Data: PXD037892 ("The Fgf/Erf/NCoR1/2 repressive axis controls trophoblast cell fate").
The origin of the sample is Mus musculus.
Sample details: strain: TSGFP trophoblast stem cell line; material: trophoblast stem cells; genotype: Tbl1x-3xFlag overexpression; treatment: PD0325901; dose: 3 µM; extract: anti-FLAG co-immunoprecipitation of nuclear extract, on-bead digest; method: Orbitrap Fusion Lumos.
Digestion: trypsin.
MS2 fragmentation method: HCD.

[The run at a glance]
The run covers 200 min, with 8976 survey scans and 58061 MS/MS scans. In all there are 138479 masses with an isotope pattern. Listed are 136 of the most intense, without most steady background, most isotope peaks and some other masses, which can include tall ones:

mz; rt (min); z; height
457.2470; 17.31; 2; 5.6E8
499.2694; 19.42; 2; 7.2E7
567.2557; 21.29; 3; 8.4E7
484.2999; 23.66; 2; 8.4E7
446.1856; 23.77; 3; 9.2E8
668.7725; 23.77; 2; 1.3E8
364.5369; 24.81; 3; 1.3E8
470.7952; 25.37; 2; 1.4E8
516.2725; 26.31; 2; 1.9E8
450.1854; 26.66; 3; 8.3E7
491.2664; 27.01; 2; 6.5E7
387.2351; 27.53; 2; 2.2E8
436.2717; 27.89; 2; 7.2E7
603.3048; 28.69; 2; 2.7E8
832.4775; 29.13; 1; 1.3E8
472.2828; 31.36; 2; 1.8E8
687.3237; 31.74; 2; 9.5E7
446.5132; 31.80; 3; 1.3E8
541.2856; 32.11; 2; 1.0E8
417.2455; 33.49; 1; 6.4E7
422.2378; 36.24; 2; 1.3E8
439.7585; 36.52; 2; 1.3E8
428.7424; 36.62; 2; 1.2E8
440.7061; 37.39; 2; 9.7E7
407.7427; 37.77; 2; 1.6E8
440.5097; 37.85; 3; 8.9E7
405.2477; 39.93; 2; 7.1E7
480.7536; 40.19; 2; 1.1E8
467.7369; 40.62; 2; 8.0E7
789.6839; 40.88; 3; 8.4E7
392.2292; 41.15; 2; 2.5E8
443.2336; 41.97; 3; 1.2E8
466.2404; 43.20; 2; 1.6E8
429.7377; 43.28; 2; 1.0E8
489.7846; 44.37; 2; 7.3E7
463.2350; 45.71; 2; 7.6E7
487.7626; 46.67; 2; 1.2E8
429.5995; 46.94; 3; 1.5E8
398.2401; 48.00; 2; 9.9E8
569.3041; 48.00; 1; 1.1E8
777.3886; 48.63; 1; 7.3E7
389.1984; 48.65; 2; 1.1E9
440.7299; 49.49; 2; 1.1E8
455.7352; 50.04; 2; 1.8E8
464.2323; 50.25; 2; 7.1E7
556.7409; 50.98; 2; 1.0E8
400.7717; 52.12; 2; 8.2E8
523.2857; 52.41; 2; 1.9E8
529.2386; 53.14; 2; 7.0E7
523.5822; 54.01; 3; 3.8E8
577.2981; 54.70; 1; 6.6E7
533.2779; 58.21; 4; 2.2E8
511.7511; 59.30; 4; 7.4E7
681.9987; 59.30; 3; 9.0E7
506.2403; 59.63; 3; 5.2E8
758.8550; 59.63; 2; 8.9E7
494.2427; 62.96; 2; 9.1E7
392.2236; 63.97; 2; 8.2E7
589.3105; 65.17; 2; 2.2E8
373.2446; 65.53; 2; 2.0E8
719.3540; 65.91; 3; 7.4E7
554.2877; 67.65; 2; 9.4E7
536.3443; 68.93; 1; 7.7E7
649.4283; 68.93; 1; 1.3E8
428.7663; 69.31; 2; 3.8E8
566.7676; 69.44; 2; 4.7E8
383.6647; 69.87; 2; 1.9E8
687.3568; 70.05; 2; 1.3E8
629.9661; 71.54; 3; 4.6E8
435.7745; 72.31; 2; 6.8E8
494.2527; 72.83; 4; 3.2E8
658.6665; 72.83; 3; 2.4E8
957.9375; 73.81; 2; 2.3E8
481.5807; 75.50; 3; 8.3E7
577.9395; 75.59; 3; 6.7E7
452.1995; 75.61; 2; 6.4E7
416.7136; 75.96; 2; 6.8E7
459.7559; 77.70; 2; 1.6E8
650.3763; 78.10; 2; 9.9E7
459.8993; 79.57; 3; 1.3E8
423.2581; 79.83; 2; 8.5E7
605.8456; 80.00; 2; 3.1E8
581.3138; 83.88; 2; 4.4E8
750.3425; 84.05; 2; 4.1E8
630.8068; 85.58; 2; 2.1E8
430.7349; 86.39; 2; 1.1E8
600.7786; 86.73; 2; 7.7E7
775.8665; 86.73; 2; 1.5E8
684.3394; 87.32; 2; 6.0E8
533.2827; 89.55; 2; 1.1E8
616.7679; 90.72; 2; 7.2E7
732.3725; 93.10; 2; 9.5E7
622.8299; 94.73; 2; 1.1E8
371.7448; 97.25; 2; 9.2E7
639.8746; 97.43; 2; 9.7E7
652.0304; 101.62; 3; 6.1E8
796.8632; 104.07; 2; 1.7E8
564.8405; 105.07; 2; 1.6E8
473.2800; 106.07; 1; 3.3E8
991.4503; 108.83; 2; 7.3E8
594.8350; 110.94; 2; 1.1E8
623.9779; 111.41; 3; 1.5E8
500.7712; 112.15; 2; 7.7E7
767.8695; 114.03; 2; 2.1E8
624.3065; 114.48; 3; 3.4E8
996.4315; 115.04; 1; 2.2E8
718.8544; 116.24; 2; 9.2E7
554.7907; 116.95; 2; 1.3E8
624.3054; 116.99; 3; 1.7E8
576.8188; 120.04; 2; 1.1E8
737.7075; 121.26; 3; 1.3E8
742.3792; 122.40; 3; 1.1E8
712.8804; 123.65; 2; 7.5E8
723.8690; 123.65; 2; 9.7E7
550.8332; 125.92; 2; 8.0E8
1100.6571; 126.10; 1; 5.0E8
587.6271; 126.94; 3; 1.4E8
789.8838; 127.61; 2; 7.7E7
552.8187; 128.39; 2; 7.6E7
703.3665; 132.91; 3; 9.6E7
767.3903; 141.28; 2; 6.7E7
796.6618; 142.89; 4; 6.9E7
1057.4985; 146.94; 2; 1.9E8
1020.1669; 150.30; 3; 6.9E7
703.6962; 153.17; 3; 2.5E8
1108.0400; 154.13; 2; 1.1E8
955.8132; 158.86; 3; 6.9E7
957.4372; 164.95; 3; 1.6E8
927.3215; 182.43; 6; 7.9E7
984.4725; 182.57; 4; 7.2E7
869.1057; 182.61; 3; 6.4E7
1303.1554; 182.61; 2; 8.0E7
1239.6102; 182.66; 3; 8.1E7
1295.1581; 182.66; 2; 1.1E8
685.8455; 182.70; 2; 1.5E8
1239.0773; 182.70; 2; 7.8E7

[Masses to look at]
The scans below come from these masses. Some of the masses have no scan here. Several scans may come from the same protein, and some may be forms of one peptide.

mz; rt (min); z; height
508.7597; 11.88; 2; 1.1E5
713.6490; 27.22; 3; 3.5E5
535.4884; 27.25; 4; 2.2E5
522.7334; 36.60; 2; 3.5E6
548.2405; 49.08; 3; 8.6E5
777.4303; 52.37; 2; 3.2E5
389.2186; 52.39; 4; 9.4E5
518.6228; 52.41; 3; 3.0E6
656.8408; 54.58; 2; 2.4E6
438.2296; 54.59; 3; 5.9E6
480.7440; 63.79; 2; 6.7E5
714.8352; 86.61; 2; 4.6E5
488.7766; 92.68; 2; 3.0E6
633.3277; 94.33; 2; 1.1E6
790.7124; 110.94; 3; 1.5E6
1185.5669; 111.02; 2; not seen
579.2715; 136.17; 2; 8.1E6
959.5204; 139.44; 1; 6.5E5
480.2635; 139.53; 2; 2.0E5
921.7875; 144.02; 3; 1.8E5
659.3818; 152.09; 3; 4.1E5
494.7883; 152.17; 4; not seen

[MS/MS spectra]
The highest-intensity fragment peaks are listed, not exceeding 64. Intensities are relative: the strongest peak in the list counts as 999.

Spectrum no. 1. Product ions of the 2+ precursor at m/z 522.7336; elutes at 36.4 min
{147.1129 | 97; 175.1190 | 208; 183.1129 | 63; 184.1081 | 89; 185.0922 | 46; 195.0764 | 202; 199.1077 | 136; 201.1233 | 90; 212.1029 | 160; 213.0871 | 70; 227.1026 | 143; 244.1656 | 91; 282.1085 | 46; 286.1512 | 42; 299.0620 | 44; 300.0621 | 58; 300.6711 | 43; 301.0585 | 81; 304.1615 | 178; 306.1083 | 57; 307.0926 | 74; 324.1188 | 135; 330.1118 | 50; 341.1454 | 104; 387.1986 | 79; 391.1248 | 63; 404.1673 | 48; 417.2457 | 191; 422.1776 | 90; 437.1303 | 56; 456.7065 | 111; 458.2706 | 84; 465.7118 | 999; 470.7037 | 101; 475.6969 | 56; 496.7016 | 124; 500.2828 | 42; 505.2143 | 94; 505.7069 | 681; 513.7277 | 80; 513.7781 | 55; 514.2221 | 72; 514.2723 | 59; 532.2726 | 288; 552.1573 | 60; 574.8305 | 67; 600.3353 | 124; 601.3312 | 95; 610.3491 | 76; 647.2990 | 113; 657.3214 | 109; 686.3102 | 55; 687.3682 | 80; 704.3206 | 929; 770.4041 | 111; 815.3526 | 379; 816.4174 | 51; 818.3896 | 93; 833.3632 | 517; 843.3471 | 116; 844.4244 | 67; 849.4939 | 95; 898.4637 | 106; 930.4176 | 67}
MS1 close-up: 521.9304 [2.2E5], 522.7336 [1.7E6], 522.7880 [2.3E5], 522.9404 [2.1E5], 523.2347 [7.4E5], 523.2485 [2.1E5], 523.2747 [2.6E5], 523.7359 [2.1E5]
Sequence: NPEGDDLER (0.99)
Protein: MORC family CW-type zinc finger protein 4 (Morc4, Q8BMD7)
Assigned peaks: [(175.1190, "y1"), (184.1081, "a2"), (195.0764, "b2-NH3"), (199.1077, "internal PE-CO"), (212.1029, "b2"), (227.1026, "internal PE"), (286.1512, "y2-H2O"), (304.1615, "y2"), (324.1188, "b3-NH3"), (341.1454, "b3"), (417.2457, "y3"), (456.7065, "y8-H2O++"), (465.7118, "y8++"), (513.7277, "p-H2O++"), (514.2221, "p-NH3++"), (532.2726, "y4"), (647.2990, "y5"), (686.3102, "y6-H2O"), (704.3206, "y6"), (815.3526, "y7-H2O"), (833.3632, "y7"), (930.4176, "y8")]

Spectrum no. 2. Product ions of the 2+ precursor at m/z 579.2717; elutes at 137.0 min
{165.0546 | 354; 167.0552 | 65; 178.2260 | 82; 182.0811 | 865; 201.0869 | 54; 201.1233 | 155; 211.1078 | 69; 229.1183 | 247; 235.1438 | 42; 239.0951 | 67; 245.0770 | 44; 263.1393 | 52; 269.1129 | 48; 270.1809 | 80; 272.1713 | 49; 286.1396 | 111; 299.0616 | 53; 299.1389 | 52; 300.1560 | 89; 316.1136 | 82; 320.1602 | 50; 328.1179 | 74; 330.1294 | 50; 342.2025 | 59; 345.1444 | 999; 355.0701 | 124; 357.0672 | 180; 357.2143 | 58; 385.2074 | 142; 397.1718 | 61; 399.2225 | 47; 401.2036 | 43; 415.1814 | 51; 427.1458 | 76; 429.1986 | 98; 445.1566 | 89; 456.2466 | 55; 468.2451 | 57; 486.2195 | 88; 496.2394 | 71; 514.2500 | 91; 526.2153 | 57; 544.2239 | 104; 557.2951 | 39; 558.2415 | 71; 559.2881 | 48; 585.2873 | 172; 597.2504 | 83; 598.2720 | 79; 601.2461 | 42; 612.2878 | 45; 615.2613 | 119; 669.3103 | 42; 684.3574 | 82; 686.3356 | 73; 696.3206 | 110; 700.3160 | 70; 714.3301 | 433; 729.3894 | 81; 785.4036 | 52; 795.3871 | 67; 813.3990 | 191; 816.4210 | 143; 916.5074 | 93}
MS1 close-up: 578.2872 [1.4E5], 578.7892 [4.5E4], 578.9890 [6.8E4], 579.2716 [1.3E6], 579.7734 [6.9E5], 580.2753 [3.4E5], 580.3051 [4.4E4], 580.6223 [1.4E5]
Sequence: no confident match

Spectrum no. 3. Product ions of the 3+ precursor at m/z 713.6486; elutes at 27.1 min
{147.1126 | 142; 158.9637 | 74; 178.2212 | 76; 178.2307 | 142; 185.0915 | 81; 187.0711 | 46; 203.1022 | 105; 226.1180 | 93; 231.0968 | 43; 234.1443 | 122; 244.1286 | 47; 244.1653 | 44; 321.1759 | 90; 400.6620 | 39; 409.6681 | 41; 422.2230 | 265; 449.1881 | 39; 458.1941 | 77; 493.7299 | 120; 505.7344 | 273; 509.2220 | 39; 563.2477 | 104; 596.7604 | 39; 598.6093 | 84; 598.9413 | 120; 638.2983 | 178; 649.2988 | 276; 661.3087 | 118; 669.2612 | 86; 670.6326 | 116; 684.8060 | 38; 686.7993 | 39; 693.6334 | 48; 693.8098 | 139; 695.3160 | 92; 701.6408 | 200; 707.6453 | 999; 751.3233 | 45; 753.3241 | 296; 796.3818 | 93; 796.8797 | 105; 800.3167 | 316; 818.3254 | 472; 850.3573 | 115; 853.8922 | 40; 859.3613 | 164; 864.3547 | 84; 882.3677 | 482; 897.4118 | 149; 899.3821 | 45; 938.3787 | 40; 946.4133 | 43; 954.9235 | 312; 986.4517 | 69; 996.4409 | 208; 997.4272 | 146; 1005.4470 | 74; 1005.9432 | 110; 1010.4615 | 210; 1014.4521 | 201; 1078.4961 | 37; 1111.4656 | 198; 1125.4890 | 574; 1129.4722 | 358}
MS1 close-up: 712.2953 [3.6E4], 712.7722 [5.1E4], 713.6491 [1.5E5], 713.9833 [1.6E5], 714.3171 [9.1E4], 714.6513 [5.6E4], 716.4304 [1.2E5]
Sequence: ETDSDRNPVDKEDTDTSSK (0.99)
Protein: RNA binding motif protein 6 (Rbm6, S4R1W5)
Assigned peaks: [(147.1126, "y1"), (203.1022, "a2"), (231.0968, "b2"), (234.1443, "y2"), (244.1286, "internal DK"), (321.1759, "y3"), (400.6620, "b7-H2O++"), (409.6681, "b7++"), (422.2230, "y4"), (449.1881, "b8-H2O++"), (458.1941, "b8++"), (505.7344, "y9++"), (563.2477, "y10++"), (598.6093, "y16+++"), (598.9413, "y16+++ isotope"), (638.2983, "y6"), (661.3087, "y12++"), (670.6326, "y18+++"), (684.8060, "b12-H2O++"), (693.8098, "b12++"), (707.6453, "p-H2O+++"), (751.3233, "b13++"), (753.3241, "y7"), (796.3818, "y14++"), (796.8797, "y14++ isotope"), (800.3167, "b7-H2O"), (818.3254, "b7"), (850.3573, "b15-H2O++"), (853.8922, "y15++"), (859.3613, "b15++"), (864.3547, "y8-H2O"), (882.3677, "y8"), (897.4118, "y16++"), (946.4133, "y17-NH3++"), (954.9235, "y17++"), (986.4517, "a9"), (996.4409, "b9-H2O"), (997.4272, "b9-NH3"), (1005.4470, "y18++"), (1005.9432, "y18++ isotope"), (1010.4615, "y9"), (1014.4521, "b9"), (1111.4656, "b10-H2O"), (1125.4890, "y10"), (1129.4722, "b10")]

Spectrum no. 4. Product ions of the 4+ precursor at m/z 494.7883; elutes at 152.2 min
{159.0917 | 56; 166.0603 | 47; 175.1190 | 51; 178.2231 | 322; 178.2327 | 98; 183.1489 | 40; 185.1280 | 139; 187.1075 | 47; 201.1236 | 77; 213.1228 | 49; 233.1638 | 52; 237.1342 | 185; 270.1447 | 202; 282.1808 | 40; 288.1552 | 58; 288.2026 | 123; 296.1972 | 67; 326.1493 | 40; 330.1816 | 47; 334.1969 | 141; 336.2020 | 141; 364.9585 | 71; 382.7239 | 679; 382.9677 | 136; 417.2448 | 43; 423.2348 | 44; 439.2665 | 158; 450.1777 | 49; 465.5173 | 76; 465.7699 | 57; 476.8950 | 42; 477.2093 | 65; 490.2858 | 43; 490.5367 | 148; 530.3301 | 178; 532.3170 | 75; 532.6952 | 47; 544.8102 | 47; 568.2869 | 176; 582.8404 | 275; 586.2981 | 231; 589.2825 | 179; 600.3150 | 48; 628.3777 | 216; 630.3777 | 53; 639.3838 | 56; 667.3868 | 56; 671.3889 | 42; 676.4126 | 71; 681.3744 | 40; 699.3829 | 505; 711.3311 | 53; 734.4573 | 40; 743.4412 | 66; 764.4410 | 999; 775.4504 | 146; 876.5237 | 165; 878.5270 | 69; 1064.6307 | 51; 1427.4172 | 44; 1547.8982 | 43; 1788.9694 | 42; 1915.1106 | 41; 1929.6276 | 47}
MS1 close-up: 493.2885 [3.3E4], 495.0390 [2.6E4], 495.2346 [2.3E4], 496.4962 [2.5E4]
Sequence: VHVSYLLTSVLPHLELR (0.99)
Protein: MORC family CW-type zinc finger protein 4 (Morc4, Q8BMD7)
Assigned peaks: [(175.1190, "y1"), (187.1075, "internal VS"), (237.1342, "b2"), (270.1447, "internal TSV-H2O"), (288.1552, "internal TSV"), (288.2026, "y2"), (334.1969, "y5++"), (336.2020, "b3"), (382.7239, "y6++"), (417.2448, "y3"), (423.2348, "b4"), (439.2665, "y7++"), (490.2858, "p-H2O++++"), (490.5367, "p-NH3++++"), (530.3301, "y4"), (532.3170, "y9++"), (568.2869, "b5-H2O"), (582.8404, "y10++"), (586.2981, "b5"), (630.3777, "y11-H2O++"), (639.3838, "y11++"), (667.3868, "y5"), (671.3889, "a6"), (681.3744, "b6-H2O"), (699.3829, "b6"), (764.4410, "y6")]

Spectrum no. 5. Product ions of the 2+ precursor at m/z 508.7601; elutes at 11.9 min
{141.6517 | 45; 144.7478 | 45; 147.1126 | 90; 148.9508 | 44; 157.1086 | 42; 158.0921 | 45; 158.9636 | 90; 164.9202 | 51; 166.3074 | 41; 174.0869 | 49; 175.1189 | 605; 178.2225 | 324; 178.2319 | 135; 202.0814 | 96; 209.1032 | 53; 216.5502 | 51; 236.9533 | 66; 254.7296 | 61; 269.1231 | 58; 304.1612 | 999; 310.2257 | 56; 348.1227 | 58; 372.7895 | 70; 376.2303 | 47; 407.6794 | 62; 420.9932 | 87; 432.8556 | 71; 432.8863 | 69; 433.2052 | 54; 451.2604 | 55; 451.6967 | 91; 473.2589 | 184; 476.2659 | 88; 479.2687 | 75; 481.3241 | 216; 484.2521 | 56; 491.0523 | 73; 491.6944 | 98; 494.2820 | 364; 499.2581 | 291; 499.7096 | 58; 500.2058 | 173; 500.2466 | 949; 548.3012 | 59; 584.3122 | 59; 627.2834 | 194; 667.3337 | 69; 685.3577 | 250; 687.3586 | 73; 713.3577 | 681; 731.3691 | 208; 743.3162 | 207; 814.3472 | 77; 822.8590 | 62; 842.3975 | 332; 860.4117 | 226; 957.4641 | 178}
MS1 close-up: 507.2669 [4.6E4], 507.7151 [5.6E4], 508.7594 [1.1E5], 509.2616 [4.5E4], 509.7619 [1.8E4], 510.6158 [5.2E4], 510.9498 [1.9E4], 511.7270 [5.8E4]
Sequence: REAVQEER (0.95)
Protein: Retinoic acid receptor RXR-beta (Rxrb, P28704) (or a close relative)
Assigned peaks: [(157.1086, "y1-H2O"), (158.0921, "y1-NH3"), (175.1189, "y1"), (269.1231, "b2-NH3"), (304.1612, "y2"), (433.2052, "y3"), (500.2466, "p-NH3++"), (584.3122, "b5"), (685.3577, "a6"), (713.3577, "b6"), (731.3691, "y6"), (842.3975, "b7"), (860.4117, "y7")]

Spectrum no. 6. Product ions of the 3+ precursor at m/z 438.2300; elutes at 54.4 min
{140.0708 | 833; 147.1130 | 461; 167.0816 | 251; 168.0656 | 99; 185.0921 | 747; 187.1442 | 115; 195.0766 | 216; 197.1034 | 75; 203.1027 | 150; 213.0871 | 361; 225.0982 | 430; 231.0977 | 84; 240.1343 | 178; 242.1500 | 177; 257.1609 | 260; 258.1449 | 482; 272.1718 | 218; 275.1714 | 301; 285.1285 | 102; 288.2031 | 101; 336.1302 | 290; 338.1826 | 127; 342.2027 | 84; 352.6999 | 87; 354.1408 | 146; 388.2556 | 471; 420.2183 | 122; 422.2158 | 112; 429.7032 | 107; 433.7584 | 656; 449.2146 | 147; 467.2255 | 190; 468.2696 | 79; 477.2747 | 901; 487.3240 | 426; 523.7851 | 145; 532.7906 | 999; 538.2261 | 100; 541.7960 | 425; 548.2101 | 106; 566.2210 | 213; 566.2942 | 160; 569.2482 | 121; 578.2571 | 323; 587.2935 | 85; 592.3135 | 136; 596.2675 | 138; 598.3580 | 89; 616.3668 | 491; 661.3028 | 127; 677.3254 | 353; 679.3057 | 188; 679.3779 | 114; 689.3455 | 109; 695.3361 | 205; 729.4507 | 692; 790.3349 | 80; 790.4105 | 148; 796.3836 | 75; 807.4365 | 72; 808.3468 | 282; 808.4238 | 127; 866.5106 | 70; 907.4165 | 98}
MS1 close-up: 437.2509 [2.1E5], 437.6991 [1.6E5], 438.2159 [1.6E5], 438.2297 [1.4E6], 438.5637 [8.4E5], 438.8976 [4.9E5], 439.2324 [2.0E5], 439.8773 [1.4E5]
Sequence: ETESHLEVLQK (0.99)
Protein: MORC family CW-type zinc finger protein 4 (Morc4, Q8BMD7)
Assigned peaks: [(147.1130, "y1"), (197.1034, "internal SH-CO"), (203.1027, "a2"), (213.0871, "b2-H2O"), (225.0982, "internal SH"), (231.0977, "b2"), (242.1500, "internal LQ"), (257.1609, "y2-H2O"), (258.1449, "y2-NH3"), (275.1714, "y2"), (336.1302, "internal ESH-H2O"), (338.1826, "internal SHL"), (342.2027, "internal LEV"), (354.1408, "internal ESH"), (388.2556, "y3"), (433.7584, "y7++"), (467.2255, "internal ESHL"), (468.2696, "y8-H2O++"), (477.2747, "y8++"), (487.3240, "y4"), (532.7906, "y9-H2O++"), (541.7960, "y9++"), (566.2210, "b5-H2O"), (592.3135, "y10++"), (598.3580, "y5-H2O"), (616.3668, "y5"), (679.3057, "b6-H2O"), (729.4507, "y6"), (808.3468, "b7-H2O"), (866.5106, "y7"), (907.4165, "b8-H2O")]

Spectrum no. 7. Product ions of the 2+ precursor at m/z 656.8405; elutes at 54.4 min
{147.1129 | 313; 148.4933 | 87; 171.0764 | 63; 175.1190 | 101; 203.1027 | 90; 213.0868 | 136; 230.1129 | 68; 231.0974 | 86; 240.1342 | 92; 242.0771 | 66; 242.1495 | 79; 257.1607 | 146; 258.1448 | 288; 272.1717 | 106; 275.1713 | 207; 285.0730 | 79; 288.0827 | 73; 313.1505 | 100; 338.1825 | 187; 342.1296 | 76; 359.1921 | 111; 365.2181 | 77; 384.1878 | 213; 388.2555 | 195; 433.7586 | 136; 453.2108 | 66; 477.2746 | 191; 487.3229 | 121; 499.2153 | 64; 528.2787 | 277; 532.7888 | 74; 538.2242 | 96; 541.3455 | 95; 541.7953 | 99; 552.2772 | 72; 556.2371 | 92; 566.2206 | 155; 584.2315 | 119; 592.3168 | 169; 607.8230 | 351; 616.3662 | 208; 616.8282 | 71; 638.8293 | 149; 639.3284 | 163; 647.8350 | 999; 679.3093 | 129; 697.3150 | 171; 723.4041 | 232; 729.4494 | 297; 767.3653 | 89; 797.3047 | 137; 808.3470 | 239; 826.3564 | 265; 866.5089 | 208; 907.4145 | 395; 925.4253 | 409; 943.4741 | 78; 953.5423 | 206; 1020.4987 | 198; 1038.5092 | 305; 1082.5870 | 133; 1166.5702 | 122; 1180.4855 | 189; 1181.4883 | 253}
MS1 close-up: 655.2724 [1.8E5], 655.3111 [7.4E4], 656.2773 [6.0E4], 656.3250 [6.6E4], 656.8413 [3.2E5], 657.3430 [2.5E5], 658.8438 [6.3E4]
Same neutral mass as scan 6, at another charge and at about the same time. Recurring here: scan 6's y4, y5, y6, y7, y7++, y8++, y9++ and y10++.
Sequence: ETESHLEVLQK (0.99)
Protein: MORC family CW-type zinc finger protein 4 (Morc4, Q8BMD7)
Assigned peaks: [(147.1129, "y1"), (203.1027, "a2"), (213.0868, "b2-H2O"), (231.0974, "b2"), (242.1495, "internal LQ"), (257.1607, "y2-H2O"), (258.1448, "y2-NH3"), (275.1713, "y2"), (338.1825, "internal SHL"), (342.1296, "b3-H2O"), (388.2555, "y3"), (433.7586, "y7++"), (477.2746, "y8++"), (487.3229, "y4"), (532.7888, "y9-H2O++"), (541.7953, "y9++"), (556.2371, "a5"), (566.2206, "b5-H2O"), (584.2315, "b5"), (592.3168, "y10++"), (616.3662, "y5"), (647.8350, "p-H2O++"), (679.3093, "b6-H2O"), (697.3150, "b6"), (729.4494, "y6"), (808.3470, "b7-H2O"), (826.3564, "b7"), (866.5089, "y7"), (907.4145, "b8-H2O"), (925.4253, "b8"), (953.5423, "y8"), (1020.4987, "b9-H2O"), (1038.5092, "b9"), (1082.5870, "y9"), (1166.5702, "b10")]

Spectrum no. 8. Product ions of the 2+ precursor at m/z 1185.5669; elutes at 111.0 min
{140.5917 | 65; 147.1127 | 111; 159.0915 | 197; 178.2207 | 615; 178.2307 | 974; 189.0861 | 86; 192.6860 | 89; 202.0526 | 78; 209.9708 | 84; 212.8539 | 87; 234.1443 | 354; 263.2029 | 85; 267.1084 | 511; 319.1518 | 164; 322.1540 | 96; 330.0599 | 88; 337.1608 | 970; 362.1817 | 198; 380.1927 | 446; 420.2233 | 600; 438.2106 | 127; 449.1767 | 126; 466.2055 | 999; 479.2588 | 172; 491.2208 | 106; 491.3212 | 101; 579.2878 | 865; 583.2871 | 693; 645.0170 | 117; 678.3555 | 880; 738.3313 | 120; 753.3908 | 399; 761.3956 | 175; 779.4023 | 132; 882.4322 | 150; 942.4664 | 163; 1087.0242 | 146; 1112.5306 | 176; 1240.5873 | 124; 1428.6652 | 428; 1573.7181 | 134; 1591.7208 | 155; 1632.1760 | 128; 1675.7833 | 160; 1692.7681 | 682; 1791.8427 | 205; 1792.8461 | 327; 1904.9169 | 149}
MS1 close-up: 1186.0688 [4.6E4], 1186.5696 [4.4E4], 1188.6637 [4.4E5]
Sequence: AQHELVTYSTQETEGIYWSK (0.99)
Protein: MORC family CW-type zinc finger protein 4 (Morc4, Q8BMD7)
Assigned peaks: [(147.1127, "y1"), (159.0915, "Imm-W"), (189.0861, "internal ST"), (234.1443, "y2"), (267.1084, "internal HE"), (319.1518, "b3-H2O"), (337.1608, "b3"), (362.1817, "internal HEL-H2O"), (380.1927, "internal HEL"), (420.2233, "y3"), (438.2106, "a4"), (449.1767, "b4-NH3"), (466.2055, "b4"), (479.2588, "internal HELV"), (579.2878, "b5"), (583.2871, "y4"), (678.3555, "b6"), (753.3908, "y6"), (761.3956, "b7-H2O"), (779.4023, "b7"), (882.4322, "y7"), (942.4664, "b8"), (1112.5306, "y9"), (1240.5873, "y10"), (1428.6652, "y12"), (1573.7181, "y13-H2O"), (1591.7208, "y13"), (1692.7681, "y14"), (1791.8427, "y15"), (1792.8461, "y15 isotope"), (1904.9169, "y16")]

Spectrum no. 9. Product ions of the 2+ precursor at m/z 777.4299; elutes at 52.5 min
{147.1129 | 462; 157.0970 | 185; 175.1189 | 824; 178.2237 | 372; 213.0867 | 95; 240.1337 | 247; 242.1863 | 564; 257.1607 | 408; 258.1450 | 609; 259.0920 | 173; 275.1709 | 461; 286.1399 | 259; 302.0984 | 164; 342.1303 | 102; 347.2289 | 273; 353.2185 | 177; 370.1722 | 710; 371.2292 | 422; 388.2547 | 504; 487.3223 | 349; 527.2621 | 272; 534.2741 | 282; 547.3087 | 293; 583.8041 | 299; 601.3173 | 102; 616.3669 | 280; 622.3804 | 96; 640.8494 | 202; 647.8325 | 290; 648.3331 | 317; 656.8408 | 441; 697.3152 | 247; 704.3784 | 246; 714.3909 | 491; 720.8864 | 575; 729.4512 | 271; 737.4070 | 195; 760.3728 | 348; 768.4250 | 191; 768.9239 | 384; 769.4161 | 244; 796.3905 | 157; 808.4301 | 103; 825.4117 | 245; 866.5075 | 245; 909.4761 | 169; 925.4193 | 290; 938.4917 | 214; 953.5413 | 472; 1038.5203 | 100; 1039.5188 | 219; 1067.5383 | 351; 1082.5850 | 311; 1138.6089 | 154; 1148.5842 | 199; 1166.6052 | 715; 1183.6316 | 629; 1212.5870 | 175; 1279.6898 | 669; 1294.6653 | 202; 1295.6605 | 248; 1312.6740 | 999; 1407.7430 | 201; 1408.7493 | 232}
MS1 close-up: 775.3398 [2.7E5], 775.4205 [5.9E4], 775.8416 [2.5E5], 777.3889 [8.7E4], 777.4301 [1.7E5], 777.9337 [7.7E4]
Compared with scan 6, this peptide measures about 241.18 Da heavier. Shared peaks include that scan's y1, y2, y3, y4, y5, y6 and y7.
Sequence: LKETESHLEVLQK (0.99)
Protein: MORC family CW-type zinc finger protein 4 (Morc4, Q8BMD7)
Assigned peaks: [(147.1129, "y1"), (242.1863, "b2"), (257.1607, "y2-H2O"), (258.1450, "y2-NH3"), (275.1709, "y2"), (353.2185, "b3-H2O"), (371.2292, "b3"), (388.2547, "y3"), (487.3223, "y4"), (534.2741, "b9++"), (583.8041, "b10++"), (601.3173, "b5"), (616.3669, "y5"), (647.8325, "y11-H2O++"), (648.3331, "y11-NH3++"), (656.8408, "y11++"), (704.3784, "b12++"), (720.8864, "y12++"), (729.4512, "y6"), (768.4250, "p-H2O++"), (768.9239, "p-NH3++"), (825.4117, "b7"), (866.5075, "y7"), (938.4917, "b8"), (953.5413, "y8"), (1067.5383, "b9"), (1082.5850, "y9"), (1138.6089, "a10"), (1148.5842, "b10-H2O"), (1166.6052, "b10"), (1183.6316, "y10"), (1279.6898, "b11"), (1294.6653, "y11-H2O"), (1295.6605, "y11-H2O isotope"), (1312.6740, "y11"), (1407.7430, "b12"), (1408.7493, "b12 isotope")]

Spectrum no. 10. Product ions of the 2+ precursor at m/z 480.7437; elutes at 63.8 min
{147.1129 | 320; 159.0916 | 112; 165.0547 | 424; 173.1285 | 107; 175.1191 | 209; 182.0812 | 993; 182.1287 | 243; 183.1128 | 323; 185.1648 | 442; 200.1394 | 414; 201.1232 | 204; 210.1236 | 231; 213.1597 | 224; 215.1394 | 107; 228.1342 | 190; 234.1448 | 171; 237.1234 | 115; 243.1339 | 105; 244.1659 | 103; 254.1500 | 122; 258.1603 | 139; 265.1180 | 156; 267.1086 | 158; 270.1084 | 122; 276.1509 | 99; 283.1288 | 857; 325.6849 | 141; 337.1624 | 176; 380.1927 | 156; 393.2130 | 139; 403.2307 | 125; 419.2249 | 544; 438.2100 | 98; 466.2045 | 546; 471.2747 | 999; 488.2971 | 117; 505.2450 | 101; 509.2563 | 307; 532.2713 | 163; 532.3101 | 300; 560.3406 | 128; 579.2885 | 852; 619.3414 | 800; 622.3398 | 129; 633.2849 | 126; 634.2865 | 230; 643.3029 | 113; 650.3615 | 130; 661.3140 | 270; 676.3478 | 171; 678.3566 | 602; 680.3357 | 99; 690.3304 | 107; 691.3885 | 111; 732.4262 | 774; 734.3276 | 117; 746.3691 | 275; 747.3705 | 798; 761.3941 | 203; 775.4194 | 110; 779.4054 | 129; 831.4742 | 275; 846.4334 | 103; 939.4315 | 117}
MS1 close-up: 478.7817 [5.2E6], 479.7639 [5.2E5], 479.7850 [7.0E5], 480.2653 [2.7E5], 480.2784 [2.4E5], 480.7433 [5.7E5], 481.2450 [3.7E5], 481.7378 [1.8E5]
Against scan 8, the neutral mass is about 1409.65 Da lighter. The peaks in common include that scan's b3, b4, b5, b6 and b7. Moved by the same mass: scan 8's y14 to 283.1288 (y2 here).
Sequence: AQHELVTY (0.99)
Protein: MORC family CW-type zinc finger protein 4 (Morc4, Q8BMD7)
Assigned peaks: [(182.0812, "y1"), (265.1180, "y2-H2O"), (283.1288, "y2"), (337.1624, "b3"), (380.1927, "internal HEL"), (438.2100, "a4"), (466.2045, "b4"), (579.2885, "b5"), (650.3615, "a6"), (678.3566, "b6"), (779.4054, "b7")]

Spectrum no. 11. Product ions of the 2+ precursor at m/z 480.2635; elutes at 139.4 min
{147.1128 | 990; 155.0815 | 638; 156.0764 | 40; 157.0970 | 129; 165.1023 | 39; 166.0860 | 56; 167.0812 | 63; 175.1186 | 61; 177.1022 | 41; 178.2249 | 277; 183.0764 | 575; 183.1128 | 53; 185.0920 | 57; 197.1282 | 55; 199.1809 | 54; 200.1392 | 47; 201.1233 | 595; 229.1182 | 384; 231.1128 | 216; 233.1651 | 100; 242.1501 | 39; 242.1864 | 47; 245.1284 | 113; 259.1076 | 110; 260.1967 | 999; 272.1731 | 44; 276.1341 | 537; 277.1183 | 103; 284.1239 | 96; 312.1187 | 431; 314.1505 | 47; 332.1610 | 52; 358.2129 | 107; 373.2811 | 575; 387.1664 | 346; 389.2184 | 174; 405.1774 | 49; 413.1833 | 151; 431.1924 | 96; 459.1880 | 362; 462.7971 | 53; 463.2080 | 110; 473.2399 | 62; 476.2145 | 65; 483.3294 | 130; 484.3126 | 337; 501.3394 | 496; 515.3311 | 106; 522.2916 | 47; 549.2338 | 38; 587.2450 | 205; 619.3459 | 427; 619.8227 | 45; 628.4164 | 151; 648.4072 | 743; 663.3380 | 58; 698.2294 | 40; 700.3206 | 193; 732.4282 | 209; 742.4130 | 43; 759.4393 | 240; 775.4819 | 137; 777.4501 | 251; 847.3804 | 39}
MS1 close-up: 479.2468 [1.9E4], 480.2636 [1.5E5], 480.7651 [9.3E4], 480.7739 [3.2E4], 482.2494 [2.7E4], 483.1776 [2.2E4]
Sequence: [-17.0265]-QAEFQILK (0.99)
Protein: MORC family CW-type zinc finger protein 4 (Morc4, Q8BMD7)
Assigned peaks: [(147.1128, "y1"), (155.0815, "a2"), (183.0764, "b2"), (242.1501, "internal QI"), (242.1864, "y2-H2O"), (259.1076, "internal EF-H2O"), (260.1967, "y2"), (276.1341, "internal FQ"), (277.1183, "internal EF"), (284.1239, "a3"), (312.1187, "b3"), (373.2811, "y3"), (387.1664, "internal EFQ-H2O"), (389.2184, "internal FQI"), (405.1774, "internal EFQ"), (431.1924, "a4"), (459.1880, "b4"), (476.2145, "internal AEFQ"), (483.3294, "y4-H2O"), (484.3126, "y4-NH3"), (501.3394, "y4"), (587.2450, "b5"), (648.4072, "y5"), (759.4393, "y6-H2O"), (777.4501, "y6")]

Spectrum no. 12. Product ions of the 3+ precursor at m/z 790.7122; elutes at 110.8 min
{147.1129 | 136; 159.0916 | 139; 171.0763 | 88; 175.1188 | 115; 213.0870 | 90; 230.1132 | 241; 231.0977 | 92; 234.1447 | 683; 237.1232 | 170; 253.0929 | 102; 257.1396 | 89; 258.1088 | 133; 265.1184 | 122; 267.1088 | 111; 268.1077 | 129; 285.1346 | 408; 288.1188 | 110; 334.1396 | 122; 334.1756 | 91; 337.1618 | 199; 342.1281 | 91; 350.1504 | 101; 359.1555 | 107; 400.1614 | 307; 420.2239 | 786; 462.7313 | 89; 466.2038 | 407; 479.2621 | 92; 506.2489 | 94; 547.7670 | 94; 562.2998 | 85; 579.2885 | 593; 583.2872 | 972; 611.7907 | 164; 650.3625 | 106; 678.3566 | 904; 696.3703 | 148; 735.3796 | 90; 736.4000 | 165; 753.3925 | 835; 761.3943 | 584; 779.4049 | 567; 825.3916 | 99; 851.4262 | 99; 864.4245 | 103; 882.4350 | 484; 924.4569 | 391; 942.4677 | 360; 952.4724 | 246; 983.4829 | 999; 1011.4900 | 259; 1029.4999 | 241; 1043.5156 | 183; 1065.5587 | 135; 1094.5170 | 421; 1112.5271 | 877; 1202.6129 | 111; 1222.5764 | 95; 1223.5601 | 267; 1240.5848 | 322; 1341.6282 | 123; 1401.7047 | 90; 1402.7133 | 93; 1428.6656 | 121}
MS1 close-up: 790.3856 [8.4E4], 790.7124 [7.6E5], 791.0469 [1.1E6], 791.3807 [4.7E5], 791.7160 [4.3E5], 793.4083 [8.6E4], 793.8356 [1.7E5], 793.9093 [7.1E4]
Same neutral mass as scan 8, in a different charge state and at about the same time. The peaks in common include that scan's y2, y3, y4, y6, y7, y9, y10 and y12.
Sequence: AQHELVTYSTQETEGIYWSK (0.99)
Protein: MORC family CW-type zinc finger protein 4 (Morc4, Q8BMD7)
Assigned peaks: [(147.1129, "y1"), (159.0916, "Imm-W"), (213.0870, "internal ET-H2O"), (230.1132, "internal TQ"), (231.0977, "internal ET"), (234.1447, "y2"), (237.1232, "internal TY-CO"), (258.1088, "internal QE"), (265.1184, "internal TY"), (267.1088, "internal HE"), (288.1188, "internal TEG"), (334.1756, "internal GIY"), (337.1618, "b3"), (350.1504, "internal YW"), (359.1555, "internal TQE"), (420.2239, "y3"), (462.7313, "b8-H2O++"), (466.2038, "b4"), (479.2621, "internal HELV"), (506.2489, "b9-H2O++"), (579.2885, "b5"), (583.2872, "y4"), (611.7907, "y10-H2O++"), (650.3625, "a6"), (678.3566, "b6"), (696.3703, "y5"), (735.3796, "y6-H2O"), (753.3925, "y6"), (761.3943, "b7-H2O"), (779.4049, "b7"), (864.4245, "y7-H2O"), (882.4350, "y7"), (924.4569, "b8-H2O"), (942.4677, "b8"), (983.4829, "y8"), (1011.4900, "b9-H2O"), (1029.4999, "b9"), (1094.5170, "y9-H2O"), (1112.5271, "y9"), (1222.5764, "y10-H2O"), (1223.5601, "y10-NH3"), (1240.5848, "y10"), (1341.6282, "y11"), (1428.6656, "y12")]

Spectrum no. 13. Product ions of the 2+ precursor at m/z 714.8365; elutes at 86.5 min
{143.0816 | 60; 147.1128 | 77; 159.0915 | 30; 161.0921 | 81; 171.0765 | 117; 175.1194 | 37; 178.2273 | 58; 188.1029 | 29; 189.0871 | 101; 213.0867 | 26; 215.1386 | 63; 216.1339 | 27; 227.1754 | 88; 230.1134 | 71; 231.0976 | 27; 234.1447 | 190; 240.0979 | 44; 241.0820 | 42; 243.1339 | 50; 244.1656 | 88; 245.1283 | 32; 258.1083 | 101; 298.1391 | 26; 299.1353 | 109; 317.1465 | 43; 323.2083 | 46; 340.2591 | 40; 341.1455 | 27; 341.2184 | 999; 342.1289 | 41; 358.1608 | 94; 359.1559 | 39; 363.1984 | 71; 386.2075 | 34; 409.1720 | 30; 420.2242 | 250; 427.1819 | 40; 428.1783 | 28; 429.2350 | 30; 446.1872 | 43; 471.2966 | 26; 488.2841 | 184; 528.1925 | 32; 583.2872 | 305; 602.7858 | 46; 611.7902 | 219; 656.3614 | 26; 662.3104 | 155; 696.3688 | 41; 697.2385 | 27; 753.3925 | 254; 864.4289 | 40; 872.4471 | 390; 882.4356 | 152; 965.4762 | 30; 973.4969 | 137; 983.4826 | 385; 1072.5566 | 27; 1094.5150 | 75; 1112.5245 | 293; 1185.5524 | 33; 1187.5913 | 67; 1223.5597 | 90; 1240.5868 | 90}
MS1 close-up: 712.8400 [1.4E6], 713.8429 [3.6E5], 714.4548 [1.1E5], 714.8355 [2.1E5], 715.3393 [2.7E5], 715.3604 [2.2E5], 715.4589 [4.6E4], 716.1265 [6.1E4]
Relative to scan 12, this peptide measures about 941.46 Da lighter. Shared peaks include that scan's y3, y4, y5, y6, y7, y8, y9 and y10.
Sequence: STQETEGIYWSK (0.99)
Protein: MORC family CW-type zinc finger protein 4 (Morc4, Q8BMD7)
Assigned peaks: [(147.1128, "y1"), (159.0915, "Imm-W"), (161.0921, "a2"), (171.0765, "b2-H2O"), (189.0871, "b2"), (213.0867, "internal ET-H2O"), (216.1339, "y2-H2O"), (230.1134, "internal TQ"), (231.0976, "internal ET"), (234.1447, "y2"), (240.0979, "internal QE-H2O"), (258.1083, "internal QE"), (299.1353, "b3-H2O"), (317.1465, "b3"), (341.1455, "internal TQE-H2O"), (359.1559, "internal TQE"), (420.2242, "y3"), (428.1783, "b4-H2O"), (446.1872, "b4"), (583.2872, "y4"), (611.7902, "y10-H2O++"), (662.3104, "y11-H2O++"), (696.3688, "y5"), (753.3925, "y6"), (864.4289, "y7-H2O"), (882.4356, "y7"), (965.4762, "y8-H2O"), (983.4826, "y8"), (1094.5150, "y9-H2O"), (1112.5245, "y9"), (1223.5597, "y10-NH3"), (1240.5868, "y10")]

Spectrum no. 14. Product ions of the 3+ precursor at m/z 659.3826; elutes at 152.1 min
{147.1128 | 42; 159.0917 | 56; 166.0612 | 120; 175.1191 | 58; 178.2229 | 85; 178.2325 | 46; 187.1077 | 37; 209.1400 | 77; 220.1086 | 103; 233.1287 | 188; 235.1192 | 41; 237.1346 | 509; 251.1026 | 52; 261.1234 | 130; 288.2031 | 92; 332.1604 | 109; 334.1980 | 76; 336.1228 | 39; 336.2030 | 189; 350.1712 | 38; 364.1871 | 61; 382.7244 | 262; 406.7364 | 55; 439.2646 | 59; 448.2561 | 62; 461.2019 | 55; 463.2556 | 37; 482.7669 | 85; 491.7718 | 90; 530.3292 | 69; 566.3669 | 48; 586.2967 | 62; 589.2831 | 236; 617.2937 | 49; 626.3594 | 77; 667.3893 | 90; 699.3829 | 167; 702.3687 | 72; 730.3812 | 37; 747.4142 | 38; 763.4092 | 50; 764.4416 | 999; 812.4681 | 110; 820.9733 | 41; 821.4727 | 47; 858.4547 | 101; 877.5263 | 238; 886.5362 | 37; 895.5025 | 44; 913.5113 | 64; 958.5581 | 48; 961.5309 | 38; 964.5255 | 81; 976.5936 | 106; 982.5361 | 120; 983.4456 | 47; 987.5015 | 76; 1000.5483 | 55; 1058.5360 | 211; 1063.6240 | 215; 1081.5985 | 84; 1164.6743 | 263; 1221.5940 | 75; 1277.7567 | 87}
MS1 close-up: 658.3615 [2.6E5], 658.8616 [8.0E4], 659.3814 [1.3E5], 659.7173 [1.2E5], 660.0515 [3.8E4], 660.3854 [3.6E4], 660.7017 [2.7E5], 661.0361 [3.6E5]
The same neutral mass as scan 4, in a different charge state and at about the same time. Shared peaks include scan 4's y1, y2, y4, y5, y5++, y6, y6++ and y7++.
Sequence: VHVSYLLTSVLPHLELR (0.99)
Protein: MORC family CW-type zinc finger protein 4 (Morc4, Q8BMD7)
Assigned peaks: [(175.1191, "y1"), (187.1077, "internal VS"), (209.1400, "a2"), (235.1192, "internal PH"), (237.1346, "b2"), (251.1026, "internal SY"), (288.2031, "y2"), (332.1604, "internal VSY-H2O"), (334.1980, "y5++"), (336.2030, "b3"), (350.1712, "internal VSY"), (364.1871, "internal SYL"), (382.7244, "y6++"), (406.7364, "b7++"), (439.2646, "y7++"), (448.2561, "b8-H2O++"), (463.2556, "internal VSYL"), (491.7718, "b9-H2O++"), (530.3292, "y4"), (586.2967, "b5"), (626.3594, "y16+++"), (667.3893, "y5"), (699.3829, "b6"), (747.4142, "y6-NH3"), (764.4416, "y6"), (812.4681, "b7"), (820.9733, "y14++"), (821.4727, "y14++ isotope"), (877.5263, "y7"), (895.5025, "b8-H2O"), (913.5113, "b8"), (976.5936, "y8"), (982.5361, "b9-H2O"), (1000.5483, "b9"), (1063.6240, "y9"), (1081.5985, "b10-H2O"), (1164.6743, "y10"), (1277.7567, "y11")]

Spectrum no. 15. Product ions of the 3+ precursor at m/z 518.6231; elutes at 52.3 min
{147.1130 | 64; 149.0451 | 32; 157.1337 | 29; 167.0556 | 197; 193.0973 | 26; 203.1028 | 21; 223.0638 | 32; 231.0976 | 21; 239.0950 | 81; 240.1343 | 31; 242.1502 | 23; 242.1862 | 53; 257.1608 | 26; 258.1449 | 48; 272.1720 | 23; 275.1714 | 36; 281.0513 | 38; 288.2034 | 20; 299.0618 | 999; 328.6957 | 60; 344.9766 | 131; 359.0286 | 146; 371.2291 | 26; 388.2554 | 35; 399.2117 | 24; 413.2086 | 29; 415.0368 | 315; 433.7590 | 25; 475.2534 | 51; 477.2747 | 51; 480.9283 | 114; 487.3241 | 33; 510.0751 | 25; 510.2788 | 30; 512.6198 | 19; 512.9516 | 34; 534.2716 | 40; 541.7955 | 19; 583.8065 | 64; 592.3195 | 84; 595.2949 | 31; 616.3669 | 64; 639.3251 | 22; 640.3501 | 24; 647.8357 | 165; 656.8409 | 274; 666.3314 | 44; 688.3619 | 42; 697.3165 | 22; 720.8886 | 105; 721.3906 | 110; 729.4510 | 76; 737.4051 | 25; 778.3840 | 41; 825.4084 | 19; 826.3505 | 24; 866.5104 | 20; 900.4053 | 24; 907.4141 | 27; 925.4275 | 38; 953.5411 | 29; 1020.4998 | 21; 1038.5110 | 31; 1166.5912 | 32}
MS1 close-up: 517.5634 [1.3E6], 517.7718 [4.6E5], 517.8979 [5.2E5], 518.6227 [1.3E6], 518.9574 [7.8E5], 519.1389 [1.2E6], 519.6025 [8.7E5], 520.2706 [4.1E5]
Same neutral mass as scan 9, at another charge and at about the same time. Recurring here: scan 9's y3, y4, y5, y6, y7, y8, y11++ and y12++.
Sequence: LKETESHLEVLQK (0.99)
Protein: MORC family CW-type zinc finger protein 4 (Morc4, Q8BMD7)
Assigned peaks: [(147.1130, "y1"), (242.1862, "b2"), (257.1608, "y2-H2O"), (258.1449, "y2-NH3"), (275.1714, "y2"), (371.2291, "b3"), (388.2554, "y3"), (413.2086, "b7++"), (433.7590, "y7++"), (477.2747, "y8++"), (480.9283, "y12+++"), (487.3241, "y4"), (512.6198, "p-H2O+++"), (512.9516, "p-NH3+++"), (534.2716, "b9++"), (541.7955, "y9++"), (583.8065, "b10++"), (592.3195, "y10++"), (616.3669, "y5"), (640.3501, "b11++"), (647.8357, "y11-H2O++"), (656.8409, "y11++"), (720.8886, "y12++"), (721.3906, "y12++ isotope"), (729.4510, "y6"), (825.4084, "b7"), (866.5104, "y7"), (953.5411, "y8")]

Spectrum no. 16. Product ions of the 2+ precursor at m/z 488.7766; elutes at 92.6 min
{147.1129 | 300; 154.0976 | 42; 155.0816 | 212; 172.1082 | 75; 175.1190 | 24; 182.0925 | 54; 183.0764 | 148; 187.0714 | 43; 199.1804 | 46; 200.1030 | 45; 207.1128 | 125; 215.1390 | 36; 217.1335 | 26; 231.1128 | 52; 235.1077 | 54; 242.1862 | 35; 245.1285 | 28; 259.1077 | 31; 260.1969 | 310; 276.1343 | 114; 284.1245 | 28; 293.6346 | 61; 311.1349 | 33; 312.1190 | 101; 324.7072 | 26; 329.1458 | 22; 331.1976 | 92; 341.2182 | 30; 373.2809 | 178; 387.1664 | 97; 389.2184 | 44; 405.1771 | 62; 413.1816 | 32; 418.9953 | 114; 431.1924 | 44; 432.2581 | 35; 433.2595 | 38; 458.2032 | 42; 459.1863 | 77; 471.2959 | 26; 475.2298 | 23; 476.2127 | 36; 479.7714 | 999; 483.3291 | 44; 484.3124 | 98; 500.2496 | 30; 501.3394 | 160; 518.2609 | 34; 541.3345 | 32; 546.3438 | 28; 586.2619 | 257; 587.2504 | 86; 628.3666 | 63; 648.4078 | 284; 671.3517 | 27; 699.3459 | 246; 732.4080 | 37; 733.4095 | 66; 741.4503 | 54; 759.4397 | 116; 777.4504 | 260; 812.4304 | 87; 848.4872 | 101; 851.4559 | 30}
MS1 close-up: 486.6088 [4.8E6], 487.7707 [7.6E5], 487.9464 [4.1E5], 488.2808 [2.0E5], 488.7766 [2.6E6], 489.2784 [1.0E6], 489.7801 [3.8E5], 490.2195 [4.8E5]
Against scan 11, the neutral mass is about 17.03 Da heavier. Recurring here: scan 11's y1, y2, y3, y4, y5 and y6. Shifted by that mass: scan 11's b2 to 200.1030, b3 to 329.1458, b4 to 476.2127.
Sequence: QAEFQILK (0.99)
Protein: MORC family CW-type zinc finger protein 4 (Morc4, Q8BMD7)
Assigned peaks: [(147.1129, "y1"), (172.1082, "a2"), (182.0925, "b2-H2O"), (183.0764, "b2-NH3"), (200.1030, "b2"), (242.1862, "y2-H2O"), (260.1969, "y2"), (276.1343, "internal FQ"), (311.1349, "b3-H2O"), (312.1190, "b3-NH3"), (324.7072, "y5++"), (329.1458, "b3"), (373.2809, "y3"), (387.1664, "internal EFQ-H2O"), (389.2184, "internal FQI"), (405.1771, "internal EFQ"), (458.2032, "b4-H2O"), (459.1863, "b4-NH3"), (476.2127, "b4"), (479.7714, "p-H2O++"), (483.3291, "y4-H2O"), (484.3124, "y4-NH3"), (501.3394, "y4"), (518.2609, "internal EFQI"), (586.2619, "b5-H2O"), (587.2504, "b5-NH3"), (648.4078, "y5"), (699.3459, "b6-H2O"), (759.4397, "y6-H2O"), (777.4504, "y6"), (812.4304, "b7-H2O"), (848.4872, "y7")]

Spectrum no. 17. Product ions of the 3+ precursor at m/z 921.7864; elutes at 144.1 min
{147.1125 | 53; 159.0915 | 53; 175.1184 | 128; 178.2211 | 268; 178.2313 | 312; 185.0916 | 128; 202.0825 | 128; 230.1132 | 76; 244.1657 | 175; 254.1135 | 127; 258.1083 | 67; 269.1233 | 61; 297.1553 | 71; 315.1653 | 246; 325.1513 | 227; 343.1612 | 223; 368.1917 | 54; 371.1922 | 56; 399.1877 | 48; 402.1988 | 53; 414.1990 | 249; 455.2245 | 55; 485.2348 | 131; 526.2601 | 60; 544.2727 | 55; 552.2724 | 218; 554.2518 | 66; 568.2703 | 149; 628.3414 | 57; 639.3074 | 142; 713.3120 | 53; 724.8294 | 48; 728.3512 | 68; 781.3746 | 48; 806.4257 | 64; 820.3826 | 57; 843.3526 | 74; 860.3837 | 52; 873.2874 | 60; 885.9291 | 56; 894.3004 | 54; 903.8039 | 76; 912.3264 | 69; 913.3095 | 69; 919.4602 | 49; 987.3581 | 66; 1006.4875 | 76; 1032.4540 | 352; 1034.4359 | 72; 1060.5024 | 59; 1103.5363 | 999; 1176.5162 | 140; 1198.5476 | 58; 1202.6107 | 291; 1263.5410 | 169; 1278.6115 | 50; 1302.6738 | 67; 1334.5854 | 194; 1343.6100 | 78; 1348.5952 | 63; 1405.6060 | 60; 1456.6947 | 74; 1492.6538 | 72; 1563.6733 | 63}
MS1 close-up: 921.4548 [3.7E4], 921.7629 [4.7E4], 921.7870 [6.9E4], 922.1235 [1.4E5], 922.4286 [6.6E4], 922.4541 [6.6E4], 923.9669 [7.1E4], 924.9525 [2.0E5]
Sequence: no reliable match

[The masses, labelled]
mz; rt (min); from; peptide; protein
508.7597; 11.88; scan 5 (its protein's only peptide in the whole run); REAVQEER; Rxrb (or a close relative) (rests on one peptide)
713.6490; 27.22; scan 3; ETDSDRNPVDKEDTDTSSK; Rbm6
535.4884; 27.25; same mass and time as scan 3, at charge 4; ETDSDRNPVDKEDTDTSSK; Rbm6
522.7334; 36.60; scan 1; NPEGDDLER; Morc4
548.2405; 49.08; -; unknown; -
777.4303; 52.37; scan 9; LKETESHLEVLQK; Morc4
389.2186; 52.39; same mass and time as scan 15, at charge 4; LKETESHLEVLQK; Morc4
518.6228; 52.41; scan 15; LKETESHLEVLQK; Morc4
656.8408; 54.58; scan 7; ETESHLEVLQK; Morc4
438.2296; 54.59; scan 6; ETESHLEVLQK; Morc4
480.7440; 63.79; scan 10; AQHELVTY; Morc4
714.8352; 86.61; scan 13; STQETEGIYWSK; Morc4
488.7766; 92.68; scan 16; QAEFQILK; Morc4
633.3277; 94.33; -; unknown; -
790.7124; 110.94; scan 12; AQHELVTYSTQETEGIYWSK; Morc4
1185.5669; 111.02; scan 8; AQHELVTYSTQETEGIYWSK; Morc4
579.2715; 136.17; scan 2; unknown; -
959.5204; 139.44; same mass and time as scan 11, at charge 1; [-17.0265]-QAEFQILK; Morc4
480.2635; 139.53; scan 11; [-17.0265]-QAEFQILK; Morc4
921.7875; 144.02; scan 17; unknown; -
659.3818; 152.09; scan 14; VHVSYLLTSVLPHLELR; Morc4
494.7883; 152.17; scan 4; VHVSYLLTSVLPHLELR; Morc4

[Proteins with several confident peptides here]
- Scans 1, 4, 6, 7, 8, 9, 10, 11, 12, 13, 14, 15 and 16: 8 peptides of MORC family CW-type zinc finger protein 4 (Morc4, Q8BMD7). These scans cover residues 801-820, 827-834, 851-863, 870-878 and 888-904 of its 928 residues.